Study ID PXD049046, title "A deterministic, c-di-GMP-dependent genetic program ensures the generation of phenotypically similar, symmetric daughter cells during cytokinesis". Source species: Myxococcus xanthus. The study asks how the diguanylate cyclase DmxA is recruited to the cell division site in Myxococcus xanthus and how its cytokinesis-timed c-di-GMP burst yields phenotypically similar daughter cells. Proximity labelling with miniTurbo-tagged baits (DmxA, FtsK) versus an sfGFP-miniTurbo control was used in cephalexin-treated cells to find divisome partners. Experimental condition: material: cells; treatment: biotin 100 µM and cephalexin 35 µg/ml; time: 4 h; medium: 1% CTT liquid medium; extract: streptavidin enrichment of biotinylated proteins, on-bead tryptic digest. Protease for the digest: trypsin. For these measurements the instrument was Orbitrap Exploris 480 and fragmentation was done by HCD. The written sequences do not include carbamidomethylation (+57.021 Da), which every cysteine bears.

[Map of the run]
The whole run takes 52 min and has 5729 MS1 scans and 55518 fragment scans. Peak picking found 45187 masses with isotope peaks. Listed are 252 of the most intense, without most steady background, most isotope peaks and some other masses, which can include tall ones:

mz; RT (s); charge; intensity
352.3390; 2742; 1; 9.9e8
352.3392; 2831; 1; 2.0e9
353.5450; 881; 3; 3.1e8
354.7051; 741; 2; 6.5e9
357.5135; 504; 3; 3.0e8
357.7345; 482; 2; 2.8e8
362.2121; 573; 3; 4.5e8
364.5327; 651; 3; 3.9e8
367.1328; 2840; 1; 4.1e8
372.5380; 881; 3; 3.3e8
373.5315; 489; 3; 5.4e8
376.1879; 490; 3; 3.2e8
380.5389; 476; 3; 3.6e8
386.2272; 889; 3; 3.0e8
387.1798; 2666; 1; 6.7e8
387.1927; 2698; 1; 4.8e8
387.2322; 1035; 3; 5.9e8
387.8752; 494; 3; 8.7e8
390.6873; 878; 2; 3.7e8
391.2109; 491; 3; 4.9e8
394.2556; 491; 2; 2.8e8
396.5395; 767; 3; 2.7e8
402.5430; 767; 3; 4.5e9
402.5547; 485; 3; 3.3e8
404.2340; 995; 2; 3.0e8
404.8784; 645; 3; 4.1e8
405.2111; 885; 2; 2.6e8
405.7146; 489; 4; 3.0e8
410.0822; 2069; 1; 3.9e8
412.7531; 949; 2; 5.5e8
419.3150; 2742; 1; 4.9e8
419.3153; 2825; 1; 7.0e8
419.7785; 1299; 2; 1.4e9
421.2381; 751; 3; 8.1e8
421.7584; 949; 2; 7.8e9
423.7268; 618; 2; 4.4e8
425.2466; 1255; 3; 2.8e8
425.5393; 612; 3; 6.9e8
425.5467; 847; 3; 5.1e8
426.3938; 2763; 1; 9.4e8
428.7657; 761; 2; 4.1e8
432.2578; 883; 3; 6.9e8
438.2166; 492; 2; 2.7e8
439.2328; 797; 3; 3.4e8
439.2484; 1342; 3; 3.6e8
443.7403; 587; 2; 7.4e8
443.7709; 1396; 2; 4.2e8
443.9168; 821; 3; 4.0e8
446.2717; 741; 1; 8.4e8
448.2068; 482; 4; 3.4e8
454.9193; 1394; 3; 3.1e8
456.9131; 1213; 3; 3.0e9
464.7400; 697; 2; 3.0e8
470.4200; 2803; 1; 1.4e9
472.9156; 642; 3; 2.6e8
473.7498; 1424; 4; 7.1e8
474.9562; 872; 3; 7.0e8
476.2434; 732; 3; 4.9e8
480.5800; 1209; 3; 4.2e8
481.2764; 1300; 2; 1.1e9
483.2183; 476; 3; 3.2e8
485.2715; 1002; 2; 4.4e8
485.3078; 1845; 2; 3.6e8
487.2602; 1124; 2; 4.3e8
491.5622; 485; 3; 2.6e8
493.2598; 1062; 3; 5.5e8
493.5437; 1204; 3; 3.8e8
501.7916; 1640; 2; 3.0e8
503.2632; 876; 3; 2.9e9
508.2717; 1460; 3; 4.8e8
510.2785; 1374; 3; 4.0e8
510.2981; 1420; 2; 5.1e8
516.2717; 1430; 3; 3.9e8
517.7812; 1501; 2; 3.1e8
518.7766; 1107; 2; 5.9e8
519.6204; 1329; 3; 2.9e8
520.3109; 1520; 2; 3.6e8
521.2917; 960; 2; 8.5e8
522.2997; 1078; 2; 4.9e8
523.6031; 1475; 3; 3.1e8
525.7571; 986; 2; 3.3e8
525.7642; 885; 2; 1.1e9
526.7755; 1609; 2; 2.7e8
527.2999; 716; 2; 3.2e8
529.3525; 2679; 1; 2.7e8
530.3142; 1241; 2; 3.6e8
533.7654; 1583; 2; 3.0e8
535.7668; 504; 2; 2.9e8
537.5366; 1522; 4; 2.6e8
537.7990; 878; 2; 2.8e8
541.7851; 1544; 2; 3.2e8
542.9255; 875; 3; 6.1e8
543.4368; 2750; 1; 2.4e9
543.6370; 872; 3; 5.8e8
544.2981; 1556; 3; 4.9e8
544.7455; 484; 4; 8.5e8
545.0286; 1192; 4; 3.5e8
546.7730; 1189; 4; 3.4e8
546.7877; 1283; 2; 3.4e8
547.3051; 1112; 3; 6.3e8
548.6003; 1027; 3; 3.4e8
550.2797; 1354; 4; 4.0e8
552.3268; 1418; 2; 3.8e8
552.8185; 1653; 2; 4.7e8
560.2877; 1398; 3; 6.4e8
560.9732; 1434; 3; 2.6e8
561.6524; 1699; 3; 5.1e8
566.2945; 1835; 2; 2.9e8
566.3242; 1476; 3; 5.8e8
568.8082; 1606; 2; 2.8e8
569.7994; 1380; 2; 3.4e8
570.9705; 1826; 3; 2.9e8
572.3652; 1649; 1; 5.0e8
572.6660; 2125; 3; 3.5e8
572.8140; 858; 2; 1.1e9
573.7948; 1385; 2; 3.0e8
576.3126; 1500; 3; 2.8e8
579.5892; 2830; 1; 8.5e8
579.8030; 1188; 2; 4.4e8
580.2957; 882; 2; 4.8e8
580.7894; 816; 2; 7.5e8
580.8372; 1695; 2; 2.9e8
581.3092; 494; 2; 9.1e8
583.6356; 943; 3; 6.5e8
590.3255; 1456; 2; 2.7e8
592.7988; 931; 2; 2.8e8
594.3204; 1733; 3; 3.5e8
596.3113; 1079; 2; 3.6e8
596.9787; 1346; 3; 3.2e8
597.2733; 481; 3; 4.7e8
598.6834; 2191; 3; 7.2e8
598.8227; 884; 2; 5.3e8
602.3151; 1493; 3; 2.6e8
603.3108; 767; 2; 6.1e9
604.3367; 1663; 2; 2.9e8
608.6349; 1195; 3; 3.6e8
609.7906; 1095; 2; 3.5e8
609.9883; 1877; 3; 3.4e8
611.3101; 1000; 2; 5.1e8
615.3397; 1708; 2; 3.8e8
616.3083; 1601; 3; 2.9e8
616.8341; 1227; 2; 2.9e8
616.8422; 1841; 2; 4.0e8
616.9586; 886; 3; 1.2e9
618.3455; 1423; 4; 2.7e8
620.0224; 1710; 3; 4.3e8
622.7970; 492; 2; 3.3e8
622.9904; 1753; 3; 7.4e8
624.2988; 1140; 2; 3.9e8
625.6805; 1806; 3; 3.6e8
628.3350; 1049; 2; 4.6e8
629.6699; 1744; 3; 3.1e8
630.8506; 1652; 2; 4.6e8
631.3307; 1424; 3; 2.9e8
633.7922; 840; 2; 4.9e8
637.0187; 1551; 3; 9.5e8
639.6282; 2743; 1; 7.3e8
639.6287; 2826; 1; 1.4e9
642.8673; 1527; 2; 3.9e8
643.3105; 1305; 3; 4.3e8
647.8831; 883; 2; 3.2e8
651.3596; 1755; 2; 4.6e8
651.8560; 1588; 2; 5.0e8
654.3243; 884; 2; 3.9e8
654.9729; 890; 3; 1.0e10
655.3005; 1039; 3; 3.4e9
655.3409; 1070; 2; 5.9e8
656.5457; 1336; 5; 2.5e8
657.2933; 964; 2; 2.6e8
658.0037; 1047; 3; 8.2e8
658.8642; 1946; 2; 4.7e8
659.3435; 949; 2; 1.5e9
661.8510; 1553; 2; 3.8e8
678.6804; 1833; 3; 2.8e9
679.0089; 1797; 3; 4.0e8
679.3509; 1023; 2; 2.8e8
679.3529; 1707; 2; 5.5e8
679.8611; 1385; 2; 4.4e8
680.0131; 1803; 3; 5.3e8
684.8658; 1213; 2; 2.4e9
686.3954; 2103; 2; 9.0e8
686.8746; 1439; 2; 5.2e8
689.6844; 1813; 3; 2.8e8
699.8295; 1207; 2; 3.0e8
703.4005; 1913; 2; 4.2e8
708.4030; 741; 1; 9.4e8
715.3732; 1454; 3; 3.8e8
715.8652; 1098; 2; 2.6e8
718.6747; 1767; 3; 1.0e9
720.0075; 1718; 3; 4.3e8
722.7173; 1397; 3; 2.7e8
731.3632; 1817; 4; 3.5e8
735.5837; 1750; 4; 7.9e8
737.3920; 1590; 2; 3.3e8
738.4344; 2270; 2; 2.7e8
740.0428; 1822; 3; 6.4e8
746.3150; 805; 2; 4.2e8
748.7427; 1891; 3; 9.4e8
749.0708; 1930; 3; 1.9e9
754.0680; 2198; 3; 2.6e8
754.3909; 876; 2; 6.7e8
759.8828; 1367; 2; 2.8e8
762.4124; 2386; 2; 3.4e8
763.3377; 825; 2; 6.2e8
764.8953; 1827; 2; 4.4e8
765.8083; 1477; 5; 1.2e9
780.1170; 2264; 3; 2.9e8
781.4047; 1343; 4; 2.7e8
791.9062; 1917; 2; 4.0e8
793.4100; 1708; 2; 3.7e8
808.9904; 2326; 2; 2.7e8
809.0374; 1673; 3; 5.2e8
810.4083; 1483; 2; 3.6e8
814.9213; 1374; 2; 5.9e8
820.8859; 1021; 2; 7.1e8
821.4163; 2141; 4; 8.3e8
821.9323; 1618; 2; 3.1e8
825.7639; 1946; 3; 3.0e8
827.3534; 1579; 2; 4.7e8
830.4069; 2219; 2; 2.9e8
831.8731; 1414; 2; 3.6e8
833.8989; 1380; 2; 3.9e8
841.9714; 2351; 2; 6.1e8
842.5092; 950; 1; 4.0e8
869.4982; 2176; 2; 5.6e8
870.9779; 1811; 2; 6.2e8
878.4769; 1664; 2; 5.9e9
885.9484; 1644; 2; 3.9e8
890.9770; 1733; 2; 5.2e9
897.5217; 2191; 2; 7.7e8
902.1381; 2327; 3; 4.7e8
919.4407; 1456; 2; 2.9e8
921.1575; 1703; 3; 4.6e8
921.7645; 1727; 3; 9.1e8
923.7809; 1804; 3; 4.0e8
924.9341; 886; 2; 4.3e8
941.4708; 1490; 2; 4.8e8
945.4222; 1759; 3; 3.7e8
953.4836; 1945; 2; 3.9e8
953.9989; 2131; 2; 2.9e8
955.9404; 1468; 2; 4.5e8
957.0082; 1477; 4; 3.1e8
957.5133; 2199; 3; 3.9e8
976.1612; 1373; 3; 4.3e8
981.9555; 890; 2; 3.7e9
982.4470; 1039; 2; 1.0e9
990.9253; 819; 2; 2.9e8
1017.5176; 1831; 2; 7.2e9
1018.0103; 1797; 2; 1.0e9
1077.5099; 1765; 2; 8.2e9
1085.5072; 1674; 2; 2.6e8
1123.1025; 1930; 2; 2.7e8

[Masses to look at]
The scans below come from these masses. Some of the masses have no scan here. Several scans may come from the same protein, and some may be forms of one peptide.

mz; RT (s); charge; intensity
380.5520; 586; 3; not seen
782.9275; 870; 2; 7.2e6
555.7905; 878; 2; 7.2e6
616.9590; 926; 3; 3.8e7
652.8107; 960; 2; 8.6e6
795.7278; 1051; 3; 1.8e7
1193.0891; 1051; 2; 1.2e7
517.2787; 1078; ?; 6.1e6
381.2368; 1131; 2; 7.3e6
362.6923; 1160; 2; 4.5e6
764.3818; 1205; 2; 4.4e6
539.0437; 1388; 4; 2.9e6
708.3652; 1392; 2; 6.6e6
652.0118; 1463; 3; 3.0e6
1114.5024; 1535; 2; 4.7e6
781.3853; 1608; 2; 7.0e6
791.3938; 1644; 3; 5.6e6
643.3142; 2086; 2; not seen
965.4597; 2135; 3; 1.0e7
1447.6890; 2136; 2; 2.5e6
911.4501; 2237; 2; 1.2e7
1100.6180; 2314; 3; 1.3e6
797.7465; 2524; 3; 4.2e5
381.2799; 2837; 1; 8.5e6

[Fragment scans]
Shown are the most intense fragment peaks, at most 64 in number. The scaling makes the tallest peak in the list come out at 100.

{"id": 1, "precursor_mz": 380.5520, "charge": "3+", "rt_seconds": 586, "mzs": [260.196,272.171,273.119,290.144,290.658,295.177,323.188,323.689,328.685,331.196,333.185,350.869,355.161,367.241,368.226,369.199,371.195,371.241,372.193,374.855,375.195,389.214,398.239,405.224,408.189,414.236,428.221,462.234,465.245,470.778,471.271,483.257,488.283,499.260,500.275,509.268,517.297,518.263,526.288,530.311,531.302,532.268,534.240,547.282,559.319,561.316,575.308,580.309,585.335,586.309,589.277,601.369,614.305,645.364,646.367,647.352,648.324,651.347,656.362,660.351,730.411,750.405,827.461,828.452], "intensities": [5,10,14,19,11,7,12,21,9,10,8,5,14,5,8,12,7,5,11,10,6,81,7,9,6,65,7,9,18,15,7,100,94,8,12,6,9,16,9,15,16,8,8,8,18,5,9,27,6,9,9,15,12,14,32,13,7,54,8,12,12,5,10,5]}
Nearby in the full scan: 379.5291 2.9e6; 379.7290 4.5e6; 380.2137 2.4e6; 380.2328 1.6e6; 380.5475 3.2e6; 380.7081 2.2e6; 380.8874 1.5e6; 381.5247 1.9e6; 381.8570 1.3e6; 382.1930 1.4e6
Identified fragments:
  295.18 b3-H2O
  331.20 y3
  405.22 b8²⁺
  414.24 y8²⁺
  470.78 y9²⁺
  526.29 y10-NH3²⁺
  601.37 y6
  730.41 y7
  827.46 y8
ID: AQLPEAAKPSK
ID confidence: probable
Likely also present: KPAADPAVVDR (3+, m/z 380.21): y2 290.14, y3 389.21, b5 483.26, y4 488.28, y5 559.32, b6 580.31, b7 651.35

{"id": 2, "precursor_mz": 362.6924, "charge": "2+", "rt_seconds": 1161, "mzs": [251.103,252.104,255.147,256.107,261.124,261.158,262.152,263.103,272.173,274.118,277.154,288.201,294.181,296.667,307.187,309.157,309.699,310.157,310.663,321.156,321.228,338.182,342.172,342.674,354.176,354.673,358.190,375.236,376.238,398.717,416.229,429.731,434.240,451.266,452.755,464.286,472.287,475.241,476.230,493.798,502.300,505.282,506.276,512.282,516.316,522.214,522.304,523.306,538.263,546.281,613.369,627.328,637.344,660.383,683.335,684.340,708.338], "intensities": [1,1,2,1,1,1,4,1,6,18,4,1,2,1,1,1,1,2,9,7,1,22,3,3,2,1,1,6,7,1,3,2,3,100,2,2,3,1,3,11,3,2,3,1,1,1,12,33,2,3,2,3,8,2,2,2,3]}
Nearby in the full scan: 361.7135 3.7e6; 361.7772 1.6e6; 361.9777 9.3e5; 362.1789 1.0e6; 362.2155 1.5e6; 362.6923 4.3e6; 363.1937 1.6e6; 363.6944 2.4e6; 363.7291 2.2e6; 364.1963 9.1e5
Identified fragments: no assignments
ID: no confident match

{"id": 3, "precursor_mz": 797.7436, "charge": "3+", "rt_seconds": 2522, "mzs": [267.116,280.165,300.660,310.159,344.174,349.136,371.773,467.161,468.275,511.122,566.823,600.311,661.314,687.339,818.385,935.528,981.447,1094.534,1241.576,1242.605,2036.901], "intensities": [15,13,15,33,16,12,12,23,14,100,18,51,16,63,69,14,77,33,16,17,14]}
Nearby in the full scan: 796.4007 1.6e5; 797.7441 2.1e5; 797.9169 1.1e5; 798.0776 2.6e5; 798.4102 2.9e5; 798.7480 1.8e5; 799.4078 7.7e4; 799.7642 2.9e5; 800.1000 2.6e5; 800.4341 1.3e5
Identified fragments: no assignments
ID: no peptide assigned

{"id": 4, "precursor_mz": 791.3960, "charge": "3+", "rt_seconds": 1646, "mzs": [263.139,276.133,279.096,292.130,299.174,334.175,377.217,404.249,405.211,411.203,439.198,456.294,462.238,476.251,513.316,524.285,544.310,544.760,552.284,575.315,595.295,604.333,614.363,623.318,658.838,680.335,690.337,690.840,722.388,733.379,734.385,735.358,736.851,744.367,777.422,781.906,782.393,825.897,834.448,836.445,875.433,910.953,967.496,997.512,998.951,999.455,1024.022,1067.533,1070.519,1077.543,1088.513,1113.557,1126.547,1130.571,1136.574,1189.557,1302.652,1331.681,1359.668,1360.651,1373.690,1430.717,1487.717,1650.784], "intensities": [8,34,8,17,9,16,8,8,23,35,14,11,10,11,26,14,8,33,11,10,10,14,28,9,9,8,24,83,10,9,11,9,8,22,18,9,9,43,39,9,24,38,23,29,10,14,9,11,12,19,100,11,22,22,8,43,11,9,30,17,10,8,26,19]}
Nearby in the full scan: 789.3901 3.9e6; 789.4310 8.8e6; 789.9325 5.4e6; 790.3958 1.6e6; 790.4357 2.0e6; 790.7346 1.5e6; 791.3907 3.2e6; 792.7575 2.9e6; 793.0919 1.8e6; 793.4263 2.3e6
Identified fragments:
  263.14 int VY
  276.13 b3
  292.13 int AGY
  299.17 int GAGL
  334.18 int GYL
  404.25 y3
  405.21 int AGYL
  411.20 a4
  439.20 b4
  524.29 a5
  544.76 y9²⁺
  552.28 b5
  604.33 y5
  623.32 b6
  680.34 y12²⁺
  722.39 b7
  733.38 y6
  735.36 y14-H2O²⁺
  744.37 y14²⁺
  825.90 y15²⁺
  875.43 y16²⁺
  910.95 y17²⁺
  967.50 y18²⁺
  1070.52 b11
  1077.54 y20²⁺
  1088.51 y9
  1189.56 y10
  1302.65 y11
  1359.67 y12
  1430.72 y13
  1487.72 y14
  1650.78 y15
ID: FAGYLAVYGAGLTPEEEAEKEK
ID confidence: secure
Likely also present: TKGTGVISAEDAIEYGYTGPALR (3+, m/z 790.40): y4 456.29, y5 513.32, b6 544.31, y6 614.36, y7 777.42, y8 834.45, y9 997.51, b12 1130.57

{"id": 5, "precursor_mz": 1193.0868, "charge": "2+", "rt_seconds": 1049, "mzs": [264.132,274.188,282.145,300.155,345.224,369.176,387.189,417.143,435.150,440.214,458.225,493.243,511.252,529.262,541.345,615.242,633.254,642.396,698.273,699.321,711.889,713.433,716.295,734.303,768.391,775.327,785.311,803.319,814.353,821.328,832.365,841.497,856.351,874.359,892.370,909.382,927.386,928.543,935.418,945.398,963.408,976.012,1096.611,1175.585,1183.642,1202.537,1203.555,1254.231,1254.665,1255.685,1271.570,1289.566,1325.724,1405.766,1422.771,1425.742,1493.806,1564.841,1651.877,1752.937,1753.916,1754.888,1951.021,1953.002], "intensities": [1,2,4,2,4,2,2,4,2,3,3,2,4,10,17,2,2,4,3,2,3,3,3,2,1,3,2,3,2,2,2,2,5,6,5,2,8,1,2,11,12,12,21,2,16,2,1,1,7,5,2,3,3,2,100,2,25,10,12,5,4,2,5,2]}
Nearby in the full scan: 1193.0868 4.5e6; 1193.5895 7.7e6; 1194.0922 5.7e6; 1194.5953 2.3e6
Identified fragments:
  274.19 y2
  282.15 int TPT-H2O
  300.16 int TPT
  345.22 y3
  387.19 int STPT
  417.14 b4-H2O
  435.15 b4
  458.23 int PTTSA
  529.26 int PTTSAA
  541.35 y5
  615.24 b6-H2O
  633.25 b6
  642.40 y6
  711.89 y15²⁺
  713.43 y7
  716.30 b7-H2O
  734.30 b7
  803.32 b8-H2O
  821.33 b8
  841.50 y8
  874.36 b9-H2O
  892.37 b9
  935.42 a10
  945.40 b10-H2O
  963.41 b10
  976.01 y21²⁺
  1096.61 y11
  1183.64 y12
  1202.54 b13
  1289.57 b14
  1325.72 y14
  1422.77 y15
  1493.81 y16
  1564.84 y17
  1651.88 y18
  1752.94 y19
  1951.02 y21
ID: MDSTPTTSAAPAASPASQATPVAVR
ID confidence: secure

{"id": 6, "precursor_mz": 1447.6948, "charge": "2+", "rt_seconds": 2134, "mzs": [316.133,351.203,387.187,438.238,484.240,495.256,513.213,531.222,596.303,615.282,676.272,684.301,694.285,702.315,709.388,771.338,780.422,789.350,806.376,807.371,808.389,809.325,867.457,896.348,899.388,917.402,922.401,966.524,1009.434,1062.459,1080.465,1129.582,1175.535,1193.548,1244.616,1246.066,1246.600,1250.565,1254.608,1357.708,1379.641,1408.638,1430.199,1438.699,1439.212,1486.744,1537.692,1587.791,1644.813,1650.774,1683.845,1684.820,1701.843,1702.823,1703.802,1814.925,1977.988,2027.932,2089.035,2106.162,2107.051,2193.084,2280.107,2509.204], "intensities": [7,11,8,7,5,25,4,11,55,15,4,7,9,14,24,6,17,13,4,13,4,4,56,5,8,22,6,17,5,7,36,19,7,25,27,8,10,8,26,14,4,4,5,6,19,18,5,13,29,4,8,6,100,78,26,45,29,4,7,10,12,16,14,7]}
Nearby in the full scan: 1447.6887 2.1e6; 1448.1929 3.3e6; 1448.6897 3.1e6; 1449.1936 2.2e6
Identified fragments:
  316.13 int PMS
  351.20 y3
  387.19 b4
  438.24 y4
  484.24 b5
  495.26 y5
  531.22 int PMSSQ
  596.30 y6
  615.28 b6
  684.30 b7-H2O
  694.29 int PMSSQY
  702.32 b7
  709.39 y7
  771.34 b8-H2O
  780.42 y8
  789.35 b8
  867.46 y9
  899.39 b9-H2O
  917.40 b9
  966.52 y10
  1062.46 b10-H2O
  1080.47 b10
  1129.58 y11
  1175.54 b11-H2O
  1193.55 b11
  1244.62 y12
  1250.57 b12
  1254.61 y24²⁺
  1357.71 y13
  1408.64 b14
  1438.70 precursor-H2O²⁺
  1439.21 precursor-H2O²⁺ M+1
  1486.74 y14
  1537.69 b15
  1587.79 y15
  1644.81 y16
  1650.77 b16
  1683.85 y17-H2O
  1684.82 y17-NH3
  1701.84 y17
  1814.93 y18
  1977.99 y19
  2027.93 b19
  2089.04 y20-NH3
  2193.08 y21
  2280.11 y22
ID: IASDPMSSQYLGGTEIDYVSAITGSGFK
ID confidence: secure

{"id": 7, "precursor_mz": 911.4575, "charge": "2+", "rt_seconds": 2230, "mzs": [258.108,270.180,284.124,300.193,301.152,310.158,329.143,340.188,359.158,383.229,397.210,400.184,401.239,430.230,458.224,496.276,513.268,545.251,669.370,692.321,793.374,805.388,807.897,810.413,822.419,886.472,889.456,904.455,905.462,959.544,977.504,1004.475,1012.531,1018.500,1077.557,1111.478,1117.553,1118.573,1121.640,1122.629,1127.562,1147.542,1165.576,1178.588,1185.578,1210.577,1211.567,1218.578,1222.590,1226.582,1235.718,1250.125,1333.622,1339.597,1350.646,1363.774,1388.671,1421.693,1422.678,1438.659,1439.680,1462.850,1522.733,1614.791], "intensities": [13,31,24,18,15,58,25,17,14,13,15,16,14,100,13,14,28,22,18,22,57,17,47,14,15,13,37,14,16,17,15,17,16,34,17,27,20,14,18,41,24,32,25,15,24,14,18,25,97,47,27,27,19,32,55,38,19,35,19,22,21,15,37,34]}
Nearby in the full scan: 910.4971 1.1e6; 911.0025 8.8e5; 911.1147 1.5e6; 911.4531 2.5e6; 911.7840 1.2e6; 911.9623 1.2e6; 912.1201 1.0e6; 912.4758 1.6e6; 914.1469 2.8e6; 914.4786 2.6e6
Identified fragments:
  300.19 b3
  301.15 int TAQ
  383.23 b4-H2O
  401.24 b4
  669.37 y5
  889.46 y7
  1018.50 y8
  1147.54 y9-H2O
  1165.58 y9
  1222.59 y10
  1333.62 y11-NH3
  1350.65 y11
  1421.69 y12
  1522.73 y13
ID: SVITAQGFEGYFFSIR
ID confidence: secure
Likely also present: IGVIVEVNCETDFVAR (2+, m/z 910.97): b3 270.18, y9 1111.48, y11 1339.60, y12 1438.66

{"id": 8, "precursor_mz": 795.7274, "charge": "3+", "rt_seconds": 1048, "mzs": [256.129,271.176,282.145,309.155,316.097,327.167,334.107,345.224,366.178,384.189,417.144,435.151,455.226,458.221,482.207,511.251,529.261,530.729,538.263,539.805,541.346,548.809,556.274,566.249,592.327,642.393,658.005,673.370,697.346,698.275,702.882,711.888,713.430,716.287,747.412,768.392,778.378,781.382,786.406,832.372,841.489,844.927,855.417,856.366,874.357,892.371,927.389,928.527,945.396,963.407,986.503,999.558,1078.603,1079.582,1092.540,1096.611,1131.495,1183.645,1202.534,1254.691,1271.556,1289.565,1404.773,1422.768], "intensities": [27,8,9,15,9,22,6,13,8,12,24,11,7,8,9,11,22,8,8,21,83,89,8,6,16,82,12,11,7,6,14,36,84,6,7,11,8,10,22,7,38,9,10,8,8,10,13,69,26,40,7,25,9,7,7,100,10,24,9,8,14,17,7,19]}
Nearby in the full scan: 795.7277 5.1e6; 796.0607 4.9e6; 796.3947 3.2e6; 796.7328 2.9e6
The same neutral mass as scan 5, in a different charge state and at about the same time. Shared peaks include that scan's y5, y6, y7, y8, y11, y12, y15 and y15²⁺.
Identified fragments:
  256.13 int ASP
  271.18 y5²⁺
  316.10 b3-H2O
  327.17 int SAAP
  334.11 b3
  345.22 y3
  384.19 int PASQ
  417.14 b4-H2O
  435.15 b4
  455.23 int PASQA
  458.22 int PTTSA
  529.26 int PTTSAA
  539.81 y11-H2O²⁺
  541.35 y5
  548.81 y11²⁺
  556.27 int PASQAT
  592.33 y12²⁺
  642.39 y6
  702.88 y15-H2O²⁺
  711.89 y15²⁺
  713.43 y7
  716.29 b7-H2O
  747.41 y16²⁺
  841.49 y8
  874.36 b9-H2O
  892.37 b9
  928.53 y9
  945.40 b10-H2O
  963.41 b10
  999.56 y10
  1078.60 y11-H2O
  1079.58 y11-NH3
  1096.61 y11
  1131.50 b12
  1183.65 y12
  1202.53 b13
  1254.69 y13
  1271.56 b14-H2O
  1289.57 b14
  1422.77 y15
ID: MDSTPTTSAAPAASPASQATPVAVR
ID confidence: secure

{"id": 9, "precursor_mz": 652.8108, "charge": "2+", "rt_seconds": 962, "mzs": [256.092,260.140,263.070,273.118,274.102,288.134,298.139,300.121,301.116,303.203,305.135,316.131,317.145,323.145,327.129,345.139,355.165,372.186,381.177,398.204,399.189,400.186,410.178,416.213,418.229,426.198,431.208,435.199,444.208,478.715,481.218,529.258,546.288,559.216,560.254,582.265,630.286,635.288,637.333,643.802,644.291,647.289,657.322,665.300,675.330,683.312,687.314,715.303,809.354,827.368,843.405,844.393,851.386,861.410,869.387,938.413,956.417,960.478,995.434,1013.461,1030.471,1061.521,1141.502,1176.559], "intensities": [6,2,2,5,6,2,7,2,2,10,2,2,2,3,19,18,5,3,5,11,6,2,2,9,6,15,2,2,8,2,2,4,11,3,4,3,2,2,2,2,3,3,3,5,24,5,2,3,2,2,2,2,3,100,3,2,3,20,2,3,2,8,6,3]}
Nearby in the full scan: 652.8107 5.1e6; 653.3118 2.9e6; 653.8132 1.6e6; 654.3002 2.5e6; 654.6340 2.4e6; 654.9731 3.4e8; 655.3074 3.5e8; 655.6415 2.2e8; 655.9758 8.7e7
Identified fragments:
  256.09 int GDT-H2O
  274.10 int GDT
  288.13 int WE-CO
  301.12 int QDG
  303.20 y3
  316.13 int WE
  317.15 a4
  327.13 b4-H2O
  345.14 b4
  416.21 a5
  418.23 y4
  426.20 b5-H2O
  431.21 y7²⁺
  444.21 b5
  529.26 y5-NH3
  546.29 y5
  559.22 int WEQD
  630.29 b6
  643.80 precursor-H2O²⁺
  644.29 precursor-NH3²⁺
  657.32 y6-H2O
  675.33 y6
  843.41 y7-H2O
  861.41 y7
  960.48 y8
  1061.52 y9
  1176.56 y10
ID: AGDTVWEQDGVK
ID confidence: secure

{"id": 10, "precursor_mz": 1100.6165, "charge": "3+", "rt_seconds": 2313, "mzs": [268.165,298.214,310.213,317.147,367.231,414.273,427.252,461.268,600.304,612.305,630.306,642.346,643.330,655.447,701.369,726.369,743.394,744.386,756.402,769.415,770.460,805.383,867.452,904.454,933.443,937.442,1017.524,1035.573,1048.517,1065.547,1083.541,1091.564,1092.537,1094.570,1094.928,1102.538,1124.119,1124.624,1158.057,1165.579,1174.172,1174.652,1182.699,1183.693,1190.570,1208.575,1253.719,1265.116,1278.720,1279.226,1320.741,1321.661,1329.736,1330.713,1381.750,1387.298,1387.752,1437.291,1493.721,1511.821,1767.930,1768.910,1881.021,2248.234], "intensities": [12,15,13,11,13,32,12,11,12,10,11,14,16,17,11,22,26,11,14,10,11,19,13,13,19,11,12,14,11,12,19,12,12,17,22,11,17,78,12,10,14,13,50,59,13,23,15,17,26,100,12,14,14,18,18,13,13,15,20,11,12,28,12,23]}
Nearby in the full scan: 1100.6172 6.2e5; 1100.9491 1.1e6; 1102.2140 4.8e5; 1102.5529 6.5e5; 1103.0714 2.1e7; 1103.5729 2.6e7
Identified fragments:
  268.17 int PVA
  298.21 b3
  310.21 int PIV
  317.15 int TNT
  414.27 y4
  427.25 b4
  642.35 b6
  655.45 y6
  726.37 b7-NH3
  743.39 b7
  756.40 y14²⁺
  1035.57 b10-NH3
  1094.93 precursor-NH3³⁺
  1124.62 y22²⁺
  1174.17 y23²⁺
  1182.70 y11
  1183.69 y11 M+1
  1253.72 y12
  1279.23 y25²⁺
  1320.74 y26-H2O²⁺
  1329.74 y26²⁺
  1437.29 y28²⁺
  1511.82 y14
  1768.91 y17
  2248.23 y22
ID: LALETNTPIVPVAVIGAEEQ[+0.9840]APALMDLKPVAK
ID confidence: uncertain

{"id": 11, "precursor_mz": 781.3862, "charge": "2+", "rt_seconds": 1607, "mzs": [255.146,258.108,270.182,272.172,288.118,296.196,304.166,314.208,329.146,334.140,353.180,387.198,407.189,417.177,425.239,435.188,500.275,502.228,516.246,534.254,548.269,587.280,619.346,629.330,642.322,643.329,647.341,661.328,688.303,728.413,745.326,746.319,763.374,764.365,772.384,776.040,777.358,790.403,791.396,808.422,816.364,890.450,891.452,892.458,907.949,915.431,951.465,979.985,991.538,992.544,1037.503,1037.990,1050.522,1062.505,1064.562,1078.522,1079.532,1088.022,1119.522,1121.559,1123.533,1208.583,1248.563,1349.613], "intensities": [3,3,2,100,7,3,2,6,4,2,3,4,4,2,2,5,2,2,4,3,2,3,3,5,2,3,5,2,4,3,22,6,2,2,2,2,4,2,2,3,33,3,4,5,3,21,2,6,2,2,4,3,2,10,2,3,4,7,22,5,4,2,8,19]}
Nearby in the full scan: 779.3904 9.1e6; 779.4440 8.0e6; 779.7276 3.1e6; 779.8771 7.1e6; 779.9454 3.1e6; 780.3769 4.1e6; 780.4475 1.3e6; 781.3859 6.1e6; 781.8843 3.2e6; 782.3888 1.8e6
Identified fragments:
  255.15 y2-NH3
  272.17 y2
  288.12 int TEG
  296.20 b3-H2O
  304.17 int GFV
  314.21 b3
  334.14 int EGF
  387.20 y3
  425.24 b4-H2O
  435.19 int TEGF
  500.28 b5
  502.23 y4
  619.35 a6
  629.33 b6-H2O
  647.34 b6
  688.30 y5
  745.33 y6
  772.38 precursor-H2O²⁺
  816.36 y7
  915.43 y8
  1062.51 y9
  1119.52 y10
  1248.56 y11
  1349.61 y12
ID: LVTEGFVAGWDDPR
ID confidence: secure

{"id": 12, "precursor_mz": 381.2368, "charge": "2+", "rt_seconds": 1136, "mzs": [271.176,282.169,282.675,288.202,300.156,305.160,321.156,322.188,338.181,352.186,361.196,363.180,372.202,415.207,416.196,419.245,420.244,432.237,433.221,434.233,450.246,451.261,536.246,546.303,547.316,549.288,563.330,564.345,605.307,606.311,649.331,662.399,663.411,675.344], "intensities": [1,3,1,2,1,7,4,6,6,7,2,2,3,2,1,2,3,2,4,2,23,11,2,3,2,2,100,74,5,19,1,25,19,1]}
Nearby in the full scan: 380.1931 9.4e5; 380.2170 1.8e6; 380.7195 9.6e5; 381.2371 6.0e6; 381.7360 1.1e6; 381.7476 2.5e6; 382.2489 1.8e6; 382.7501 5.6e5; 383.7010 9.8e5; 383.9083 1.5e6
Identified fragments: no assignments
ID: unknown

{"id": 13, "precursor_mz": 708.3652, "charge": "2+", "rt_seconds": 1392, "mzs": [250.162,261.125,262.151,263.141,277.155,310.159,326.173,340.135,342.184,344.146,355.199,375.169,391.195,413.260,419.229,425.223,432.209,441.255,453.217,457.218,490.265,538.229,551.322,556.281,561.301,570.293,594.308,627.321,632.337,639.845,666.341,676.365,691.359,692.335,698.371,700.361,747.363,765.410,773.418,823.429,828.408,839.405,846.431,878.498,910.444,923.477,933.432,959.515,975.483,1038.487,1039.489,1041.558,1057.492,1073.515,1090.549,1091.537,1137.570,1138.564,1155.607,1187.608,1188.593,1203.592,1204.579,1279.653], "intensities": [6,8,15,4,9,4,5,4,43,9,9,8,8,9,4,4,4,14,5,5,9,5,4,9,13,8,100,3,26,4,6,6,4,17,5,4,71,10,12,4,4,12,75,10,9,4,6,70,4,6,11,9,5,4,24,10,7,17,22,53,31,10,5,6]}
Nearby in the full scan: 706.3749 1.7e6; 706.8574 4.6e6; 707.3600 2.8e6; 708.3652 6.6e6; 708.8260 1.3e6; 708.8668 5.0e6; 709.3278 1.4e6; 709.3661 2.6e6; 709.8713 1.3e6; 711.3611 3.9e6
Identified fragments:
  262.15 y2
  326.17 b3
  342.18 int PML
  391.20 y3
  441.26 int PMLV
  457.22 b4
  490.27 y4
  556.28 int PMLVD
  561.30 y5
  570.29 b5
  594.31 y11²⁺
  627.32 int PMLVDA
  632.34 y6
  747.36 y7
  846.43 y8
  959.52 y9
  1090.55 y10
  1187.61 y11
ID: VEPMLVDAAVESR
ID confidence: secure

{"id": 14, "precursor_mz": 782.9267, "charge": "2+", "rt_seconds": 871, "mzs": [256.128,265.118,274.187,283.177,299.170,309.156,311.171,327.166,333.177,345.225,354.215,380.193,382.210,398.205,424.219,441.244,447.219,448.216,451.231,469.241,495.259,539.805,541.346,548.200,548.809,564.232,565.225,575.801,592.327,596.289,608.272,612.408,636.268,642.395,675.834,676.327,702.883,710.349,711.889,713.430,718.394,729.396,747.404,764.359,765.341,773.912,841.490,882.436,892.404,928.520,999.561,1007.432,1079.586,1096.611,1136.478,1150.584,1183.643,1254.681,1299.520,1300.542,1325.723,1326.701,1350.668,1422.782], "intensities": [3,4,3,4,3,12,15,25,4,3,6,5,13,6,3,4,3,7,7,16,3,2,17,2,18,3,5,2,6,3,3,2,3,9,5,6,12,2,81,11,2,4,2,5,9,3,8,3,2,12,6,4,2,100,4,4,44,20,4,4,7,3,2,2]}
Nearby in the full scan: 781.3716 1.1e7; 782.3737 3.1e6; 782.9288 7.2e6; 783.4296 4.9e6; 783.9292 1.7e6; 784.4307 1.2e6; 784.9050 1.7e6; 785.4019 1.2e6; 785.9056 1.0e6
Against scan 5, the neutral mass is about 820.32 Da lighter. Shared peaks include that scan's y6, y7, y8, y11, y12, y14, y15 and y15²⁺. Moved by the same mass: scan 5's b13 to 382.21 (b5 here), b14 to 469.24 (b6 here).
Identified fragments:
  256.13 int ASP
  274.19 y2
  283.18 a4
  311.17 b4
  327.17 int PAAS
  345.23 y3
  354.22 a5
  382.21 b5
  398.21 int QATP
  424.22 int PAASP
  441.24 a6
  451.23 b6-H2O
  469.24 b6
  495.26 int PAASPA
  539.81 y11-H2O²⁺
  541.35 y5
  548.81 y11²⁺
  592.33 y12²⁺
  642.40 y6
  702.88 y15-H2O²⁺
  711.89 y15²⁺
  713.43 y7
  747.40 y16²⁺
  841.49 y8
  928.52 y9
  999.56 y10
  1079.59 y11-NH3
  1096.61 y11
  1183.64 y12
  1254.68 y13
  1325.72 y14
  1422.78 y15
ID: AAPAASPASQATPVAVR
ID confidence: secure

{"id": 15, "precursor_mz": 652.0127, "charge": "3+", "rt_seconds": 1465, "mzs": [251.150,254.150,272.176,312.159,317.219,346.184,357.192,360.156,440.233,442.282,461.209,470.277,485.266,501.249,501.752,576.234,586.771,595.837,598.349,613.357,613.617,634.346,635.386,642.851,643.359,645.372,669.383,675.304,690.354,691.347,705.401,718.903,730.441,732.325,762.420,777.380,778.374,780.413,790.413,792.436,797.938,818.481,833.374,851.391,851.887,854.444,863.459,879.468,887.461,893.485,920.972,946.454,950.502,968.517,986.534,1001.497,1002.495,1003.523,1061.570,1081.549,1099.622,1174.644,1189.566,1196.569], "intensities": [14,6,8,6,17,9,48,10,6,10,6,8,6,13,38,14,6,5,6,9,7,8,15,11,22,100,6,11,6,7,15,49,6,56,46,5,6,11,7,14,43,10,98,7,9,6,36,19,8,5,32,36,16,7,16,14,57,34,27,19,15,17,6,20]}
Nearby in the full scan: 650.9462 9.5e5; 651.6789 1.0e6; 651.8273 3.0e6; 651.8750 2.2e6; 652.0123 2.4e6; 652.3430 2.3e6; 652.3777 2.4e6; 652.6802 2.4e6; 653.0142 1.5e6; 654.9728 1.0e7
Identified fragments:
  360.16 b3
  613.36 y10²⁺
  645.37 y5
  718.90 y12²⁺
  762.42 y13²⁺
  797.94 y14²⁺
  863.46 y15²⁺
  920.97 y16²⁺
ID: IDMASPNPVLRDPPIYR
ID confidence: probable
Likely also present: LGWLTGVDDNGR (2+, m/z 651.83): y3 346.18, b3 357.19, y4 461.21, b4 470.28, y5 576.23, y6 675.30, y7 732.33, y8 833.37, y9 946.45, y11 1189.57

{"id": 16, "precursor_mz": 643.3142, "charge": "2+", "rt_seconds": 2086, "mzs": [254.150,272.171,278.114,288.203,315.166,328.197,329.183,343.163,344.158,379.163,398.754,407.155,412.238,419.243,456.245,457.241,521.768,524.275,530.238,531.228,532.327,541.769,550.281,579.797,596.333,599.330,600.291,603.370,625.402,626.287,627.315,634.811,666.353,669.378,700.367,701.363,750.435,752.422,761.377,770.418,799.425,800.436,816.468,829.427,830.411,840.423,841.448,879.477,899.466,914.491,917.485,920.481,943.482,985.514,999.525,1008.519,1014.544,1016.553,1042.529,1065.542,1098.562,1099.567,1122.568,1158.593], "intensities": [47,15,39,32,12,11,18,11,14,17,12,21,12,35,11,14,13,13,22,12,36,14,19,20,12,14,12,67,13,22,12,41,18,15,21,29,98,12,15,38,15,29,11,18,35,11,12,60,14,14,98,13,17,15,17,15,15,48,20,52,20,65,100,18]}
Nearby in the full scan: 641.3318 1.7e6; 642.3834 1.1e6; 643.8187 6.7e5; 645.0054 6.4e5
Identified fragments:
  278.11 b3
  288.20 y2
  379.16 a4
  407.16 b4
  419.24 y3
  524.28 y9-H2O²⁺
  532.33 y4
  603.37 y5
  634.81 precursor-NH3²⁺
  750.44 y6
  879.48 y7
  1008.52 y8
  1065.54 y9
  1122.57 y10
ID: YGGEEFALMLR
ID confidence: secure

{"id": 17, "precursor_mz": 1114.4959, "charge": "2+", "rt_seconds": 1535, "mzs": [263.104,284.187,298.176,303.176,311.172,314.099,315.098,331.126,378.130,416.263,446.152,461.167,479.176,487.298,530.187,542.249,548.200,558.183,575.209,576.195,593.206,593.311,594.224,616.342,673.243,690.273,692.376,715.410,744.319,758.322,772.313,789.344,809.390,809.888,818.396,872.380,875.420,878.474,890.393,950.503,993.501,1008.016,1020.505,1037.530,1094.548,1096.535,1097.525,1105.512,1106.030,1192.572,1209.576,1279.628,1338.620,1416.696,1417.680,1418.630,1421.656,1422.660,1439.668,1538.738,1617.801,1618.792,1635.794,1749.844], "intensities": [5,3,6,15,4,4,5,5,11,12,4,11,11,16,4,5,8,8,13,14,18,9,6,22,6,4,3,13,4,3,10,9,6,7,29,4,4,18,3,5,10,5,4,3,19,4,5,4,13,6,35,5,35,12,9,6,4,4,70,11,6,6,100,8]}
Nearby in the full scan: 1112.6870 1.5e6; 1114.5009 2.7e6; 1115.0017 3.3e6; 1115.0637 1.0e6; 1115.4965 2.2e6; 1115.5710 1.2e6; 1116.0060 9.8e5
Identified fragments:
  263.10 b2
  298.18 int PVT
  303.18 y2
  311.17 int NPV
  331.13 int DTN
  378.13 b3
  416.26 y3
  446.15 int DDTN
  461.17 b4-H2O
  479.18 b4
  487.30 y4
  542.25 int PVTED
  575.21 b5-H2O
  576.20 b5-NH3
  616.34 y5
  673.24 b6-NH3
  690.27 b6
  715.41 y6
  772.31 b7-NH3
  789.34 b7
  809.39 y14-H2O²⁺
  809.89 y14-NH3²⁺
  818.40 y14²⁺
  872.38 b8-H2O
  875.42 y15²⁺
  878.47 y7
  890.39 b8
  993.50 y8
  1094.55 y9
  1209.58 y10
  1338.62 y11
  1421.66 y12-H2O
  1422.66 y12-H2O M+1
  1439.67 y12
  1538.74 y13
  1635.79 y14
  1749.84 y15
ID: FDDTNPVTEDTDYVEAIQR
ID confidence: probable

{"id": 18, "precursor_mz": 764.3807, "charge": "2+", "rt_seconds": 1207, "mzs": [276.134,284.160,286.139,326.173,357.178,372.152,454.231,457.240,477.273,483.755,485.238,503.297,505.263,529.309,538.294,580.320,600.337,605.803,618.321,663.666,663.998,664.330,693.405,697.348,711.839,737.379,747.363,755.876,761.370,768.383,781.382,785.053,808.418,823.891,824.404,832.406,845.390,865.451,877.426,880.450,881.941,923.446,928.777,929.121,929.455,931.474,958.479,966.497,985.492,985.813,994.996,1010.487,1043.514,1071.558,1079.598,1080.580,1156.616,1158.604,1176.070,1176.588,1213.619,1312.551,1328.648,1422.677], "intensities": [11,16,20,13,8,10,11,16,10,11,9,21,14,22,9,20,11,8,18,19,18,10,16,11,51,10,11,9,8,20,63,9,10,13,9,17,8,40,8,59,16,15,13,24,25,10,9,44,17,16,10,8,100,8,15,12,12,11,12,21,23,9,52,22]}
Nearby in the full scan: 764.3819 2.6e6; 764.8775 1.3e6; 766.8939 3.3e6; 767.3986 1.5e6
Identified fragments:
  286.14 int DGL
  372.15 b4
  457.24 a5
  485.24 b5
  503.30 y4
  618.32 y5
  747.36 b7
  781.38 y6
  880.45 y7
  1043.51 y8
  1156.62 y9
  1213.62 y10
  1328.65 y11
ID: AQDGLYVYDTVQR
ID confidence: probable

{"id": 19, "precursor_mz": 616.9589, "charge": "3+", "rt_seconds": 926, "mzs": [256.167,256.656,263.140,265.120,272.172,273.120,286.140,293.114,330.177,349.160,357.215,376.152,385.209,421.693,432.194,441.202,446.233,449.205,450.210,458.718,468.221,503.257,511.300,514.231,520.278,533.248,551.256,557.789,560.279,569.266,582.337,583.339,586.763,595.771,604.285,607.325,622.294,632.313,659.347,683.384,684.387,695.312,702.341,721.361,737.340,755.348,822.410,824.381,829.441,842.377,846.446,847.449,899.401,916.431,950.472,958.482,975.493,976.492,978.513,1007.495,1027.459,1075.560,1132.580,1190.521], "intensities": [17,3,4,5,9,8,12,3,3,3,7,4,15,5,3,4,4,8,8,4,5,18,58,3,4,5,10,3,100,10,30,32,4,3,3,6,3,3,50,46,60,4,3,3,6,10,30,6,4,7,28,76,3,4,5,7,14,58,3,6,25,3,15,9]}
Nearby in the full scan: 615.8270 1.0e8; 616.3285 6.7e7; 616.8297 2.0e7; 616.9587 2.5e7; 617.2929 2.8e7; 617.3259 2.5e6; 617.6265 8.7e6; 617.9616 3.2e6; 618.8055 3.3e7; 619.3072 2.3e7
Identified fragments: no assignments
ID: unassigned

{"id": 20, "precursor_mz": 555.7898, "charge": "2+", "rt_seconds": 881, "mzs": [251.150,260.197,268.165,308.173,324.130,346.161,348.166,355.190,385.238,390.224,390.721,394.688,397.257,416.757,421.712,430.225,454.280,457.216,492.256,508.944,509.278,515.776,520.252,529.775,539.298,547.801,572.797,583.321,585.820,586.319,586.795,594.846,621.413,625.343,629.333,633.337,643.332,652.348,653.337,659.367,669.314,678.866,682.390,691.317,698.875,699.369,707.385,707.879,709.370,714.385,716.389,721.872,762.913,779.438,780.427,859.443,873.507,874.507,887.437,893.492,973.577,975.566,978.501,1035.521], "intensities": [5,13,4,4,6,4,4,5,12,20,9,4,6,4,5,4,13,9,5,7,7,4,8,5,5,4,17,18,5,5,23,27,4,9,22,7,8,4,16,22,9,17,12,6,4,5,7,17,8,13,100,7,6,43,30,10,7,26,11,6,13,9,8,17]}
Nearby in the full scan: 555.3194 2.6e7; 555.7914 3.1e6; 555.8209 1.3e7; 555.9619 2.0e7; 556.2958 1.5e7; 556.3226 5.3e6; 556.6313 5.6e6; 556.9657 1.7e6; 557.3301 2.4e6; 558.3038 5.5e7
Identified fragments: no assignments
ID: no confident match
A peptide near this m/z would explain some peaks: SFNEGRPVPVEGHLK (3+, m/z 555.96): y2 260.20, y3 397.26, y4 454.28, y5 583.32, y6 682.39, b6 691.32, y7 779.44, b8 887.44, y9 975.57

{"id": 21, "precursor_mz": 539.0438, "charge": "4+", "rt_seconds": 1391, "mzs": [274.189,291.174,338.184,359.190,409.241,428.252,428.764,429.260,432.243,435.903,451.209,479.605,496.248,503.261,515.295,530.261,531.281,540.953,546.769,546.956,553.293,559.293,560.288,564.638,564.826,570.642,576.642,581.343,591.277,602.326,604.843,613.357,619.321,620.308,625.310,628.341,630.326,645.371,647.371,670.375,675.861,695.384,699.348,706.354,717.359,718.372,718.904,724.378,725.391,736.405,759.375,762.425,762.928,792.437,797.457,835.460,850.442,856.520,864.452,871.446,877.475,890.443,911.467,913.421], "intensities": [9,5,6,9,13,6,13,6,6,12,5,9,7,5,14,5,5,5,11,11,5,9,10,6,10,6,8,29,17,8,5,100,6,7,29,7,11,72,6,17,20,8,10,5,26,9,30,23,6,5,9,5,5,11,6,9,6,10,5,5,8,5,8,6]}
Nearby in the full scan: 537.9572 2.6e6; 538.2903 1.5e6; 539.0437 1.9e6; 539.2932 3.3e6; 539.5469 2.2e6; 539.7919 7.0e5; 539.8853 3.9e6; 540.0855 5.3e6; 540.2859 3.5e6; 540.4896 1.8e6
Compared with scan 15, the neutral mass is about 199.13 Da heavier. Recurring here: that scan's y5, y10²⁺, y12²⁺ and y13²⁺. Moved by the same mass: that scan's b3 to 559.29 (b5 here).
Identified fragments:
  338.18 y2
  359.19 b7²⁺
  409.24 y10³⁺
  428.25 b4
  479.61 y12³⁺
  515.30 y8²⁺
  559.29 b5
  564.83 y9²⁺
  581.34 int PVLRD
  604.84 y10-NH3²⁺
  613.36 y10²⁺
  628.34 y5-NH3
  630.33 b6
  645.37 y5
  670.38 y11²⁺
  699.35 b7-H2O
  717.36 b7
  718.90 y12²⁺
  762.43 y13²⁺
  762.93 y13²⁺ M+1
ID: AKIDMASPNPVLRDPPIYR
ID confidence: secure

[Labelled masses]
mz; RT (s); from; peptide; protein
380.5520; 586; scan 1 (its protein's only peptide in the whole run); AQLPEAAKPSK; Acyl-CoA dehydrogenase (A0AAE6G1N9) (rests on one peptide)
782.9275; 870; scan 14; AAPAASPASQATPVAVR; Iron-sulfur cluster assembly accessory protein (A0A7Y4MPT8)
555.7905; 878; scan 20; unlabelled; -
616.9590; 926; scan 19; unlabelled; -
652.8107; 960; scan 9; AGDTVWEQDGVK; Iron-sulfur cluster assembly accessory protein (A0A7Y4MPT8)
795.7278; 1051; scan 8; MDSTPTTSAAPAASPASQATPVAVR; Iron-sulfur cluster assembly accessory protein (A0A7Y4MPT8)
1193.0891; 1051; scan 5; MDSTPTTSAAPAASPASQATPVAVR; Iron-sulfur cluster assembly accessory protein (A0A7Y4MPT8)
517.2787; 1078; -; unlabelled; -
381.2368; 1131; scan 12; unlabelled; -
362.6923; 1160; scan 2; unlabelled; -
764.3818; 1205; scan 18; AQDGLYVYDTVQR; ATP-binding protein (A0AAE6G7P3)
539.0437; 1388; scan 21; AKIDMASPNPVLRDPPIYR; glnS
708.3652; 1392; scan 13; VEPMLVDAAVESR; glnS
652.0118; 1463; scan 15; IDMASPNPVLRDPPIYR; glnS
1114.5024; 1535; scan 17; FDDTNPVTEDTDYVEAIQR; glnS
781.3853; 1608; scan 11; LVTEGFVAGWDDPR; glnS
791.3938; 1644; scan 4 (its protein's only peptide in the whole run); FAGYLAVYGAGLTPEEEAEKEK; topA (rests on one peptide)
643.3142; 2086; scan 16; YGGEEFALMLR; diguanylate cyclase (A0A4Y6CE06)
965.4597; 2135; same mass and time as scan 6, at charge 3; IASDPMSSQYLGGTEIDYVSAITGSGFK; Iron-sulfur cluster assembly accessory protein (A0A7Y4MPT8)
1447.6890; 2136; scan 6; IASDPMSSQYLGGTEIDYVSAITGSGFK; Iron-sulfur cluster assembly accessory protein (A0A7Y4MPT8)
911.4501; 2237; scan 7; SVITAQGFEGYFFSIR; a variant or close relative of Iron-sulfur cluster assembly accessory protein (A0A7Y4MPT8)
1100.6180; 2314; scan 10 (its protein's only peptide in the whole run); LALETNTPIVPVAVIGAEEQ[+0.9840]APALMDLKPVAK (uncertain); Glycerol acyltransferase (A0AAE6FXK1), if the peptide is right (rests on one peptide)
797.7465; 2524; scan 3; unlabelled; -
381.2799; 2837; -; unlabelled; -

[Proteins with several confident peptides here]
- Scans 5, 6, 7, 8, 9 and 14: 5 peptides of Iron-sulfur cluster assembly accessory protein (HNV28_07690, A0A7Y4MPT8) or of its close relatives.
- Scans 11, 13, 15, 17 and 21: 5 peptides of Glutamine--tRNA ligase (glnS, Q1D9U0). These scans cover residues 68-86, 177-195, 279-292 and 509-521 of its 562 residues.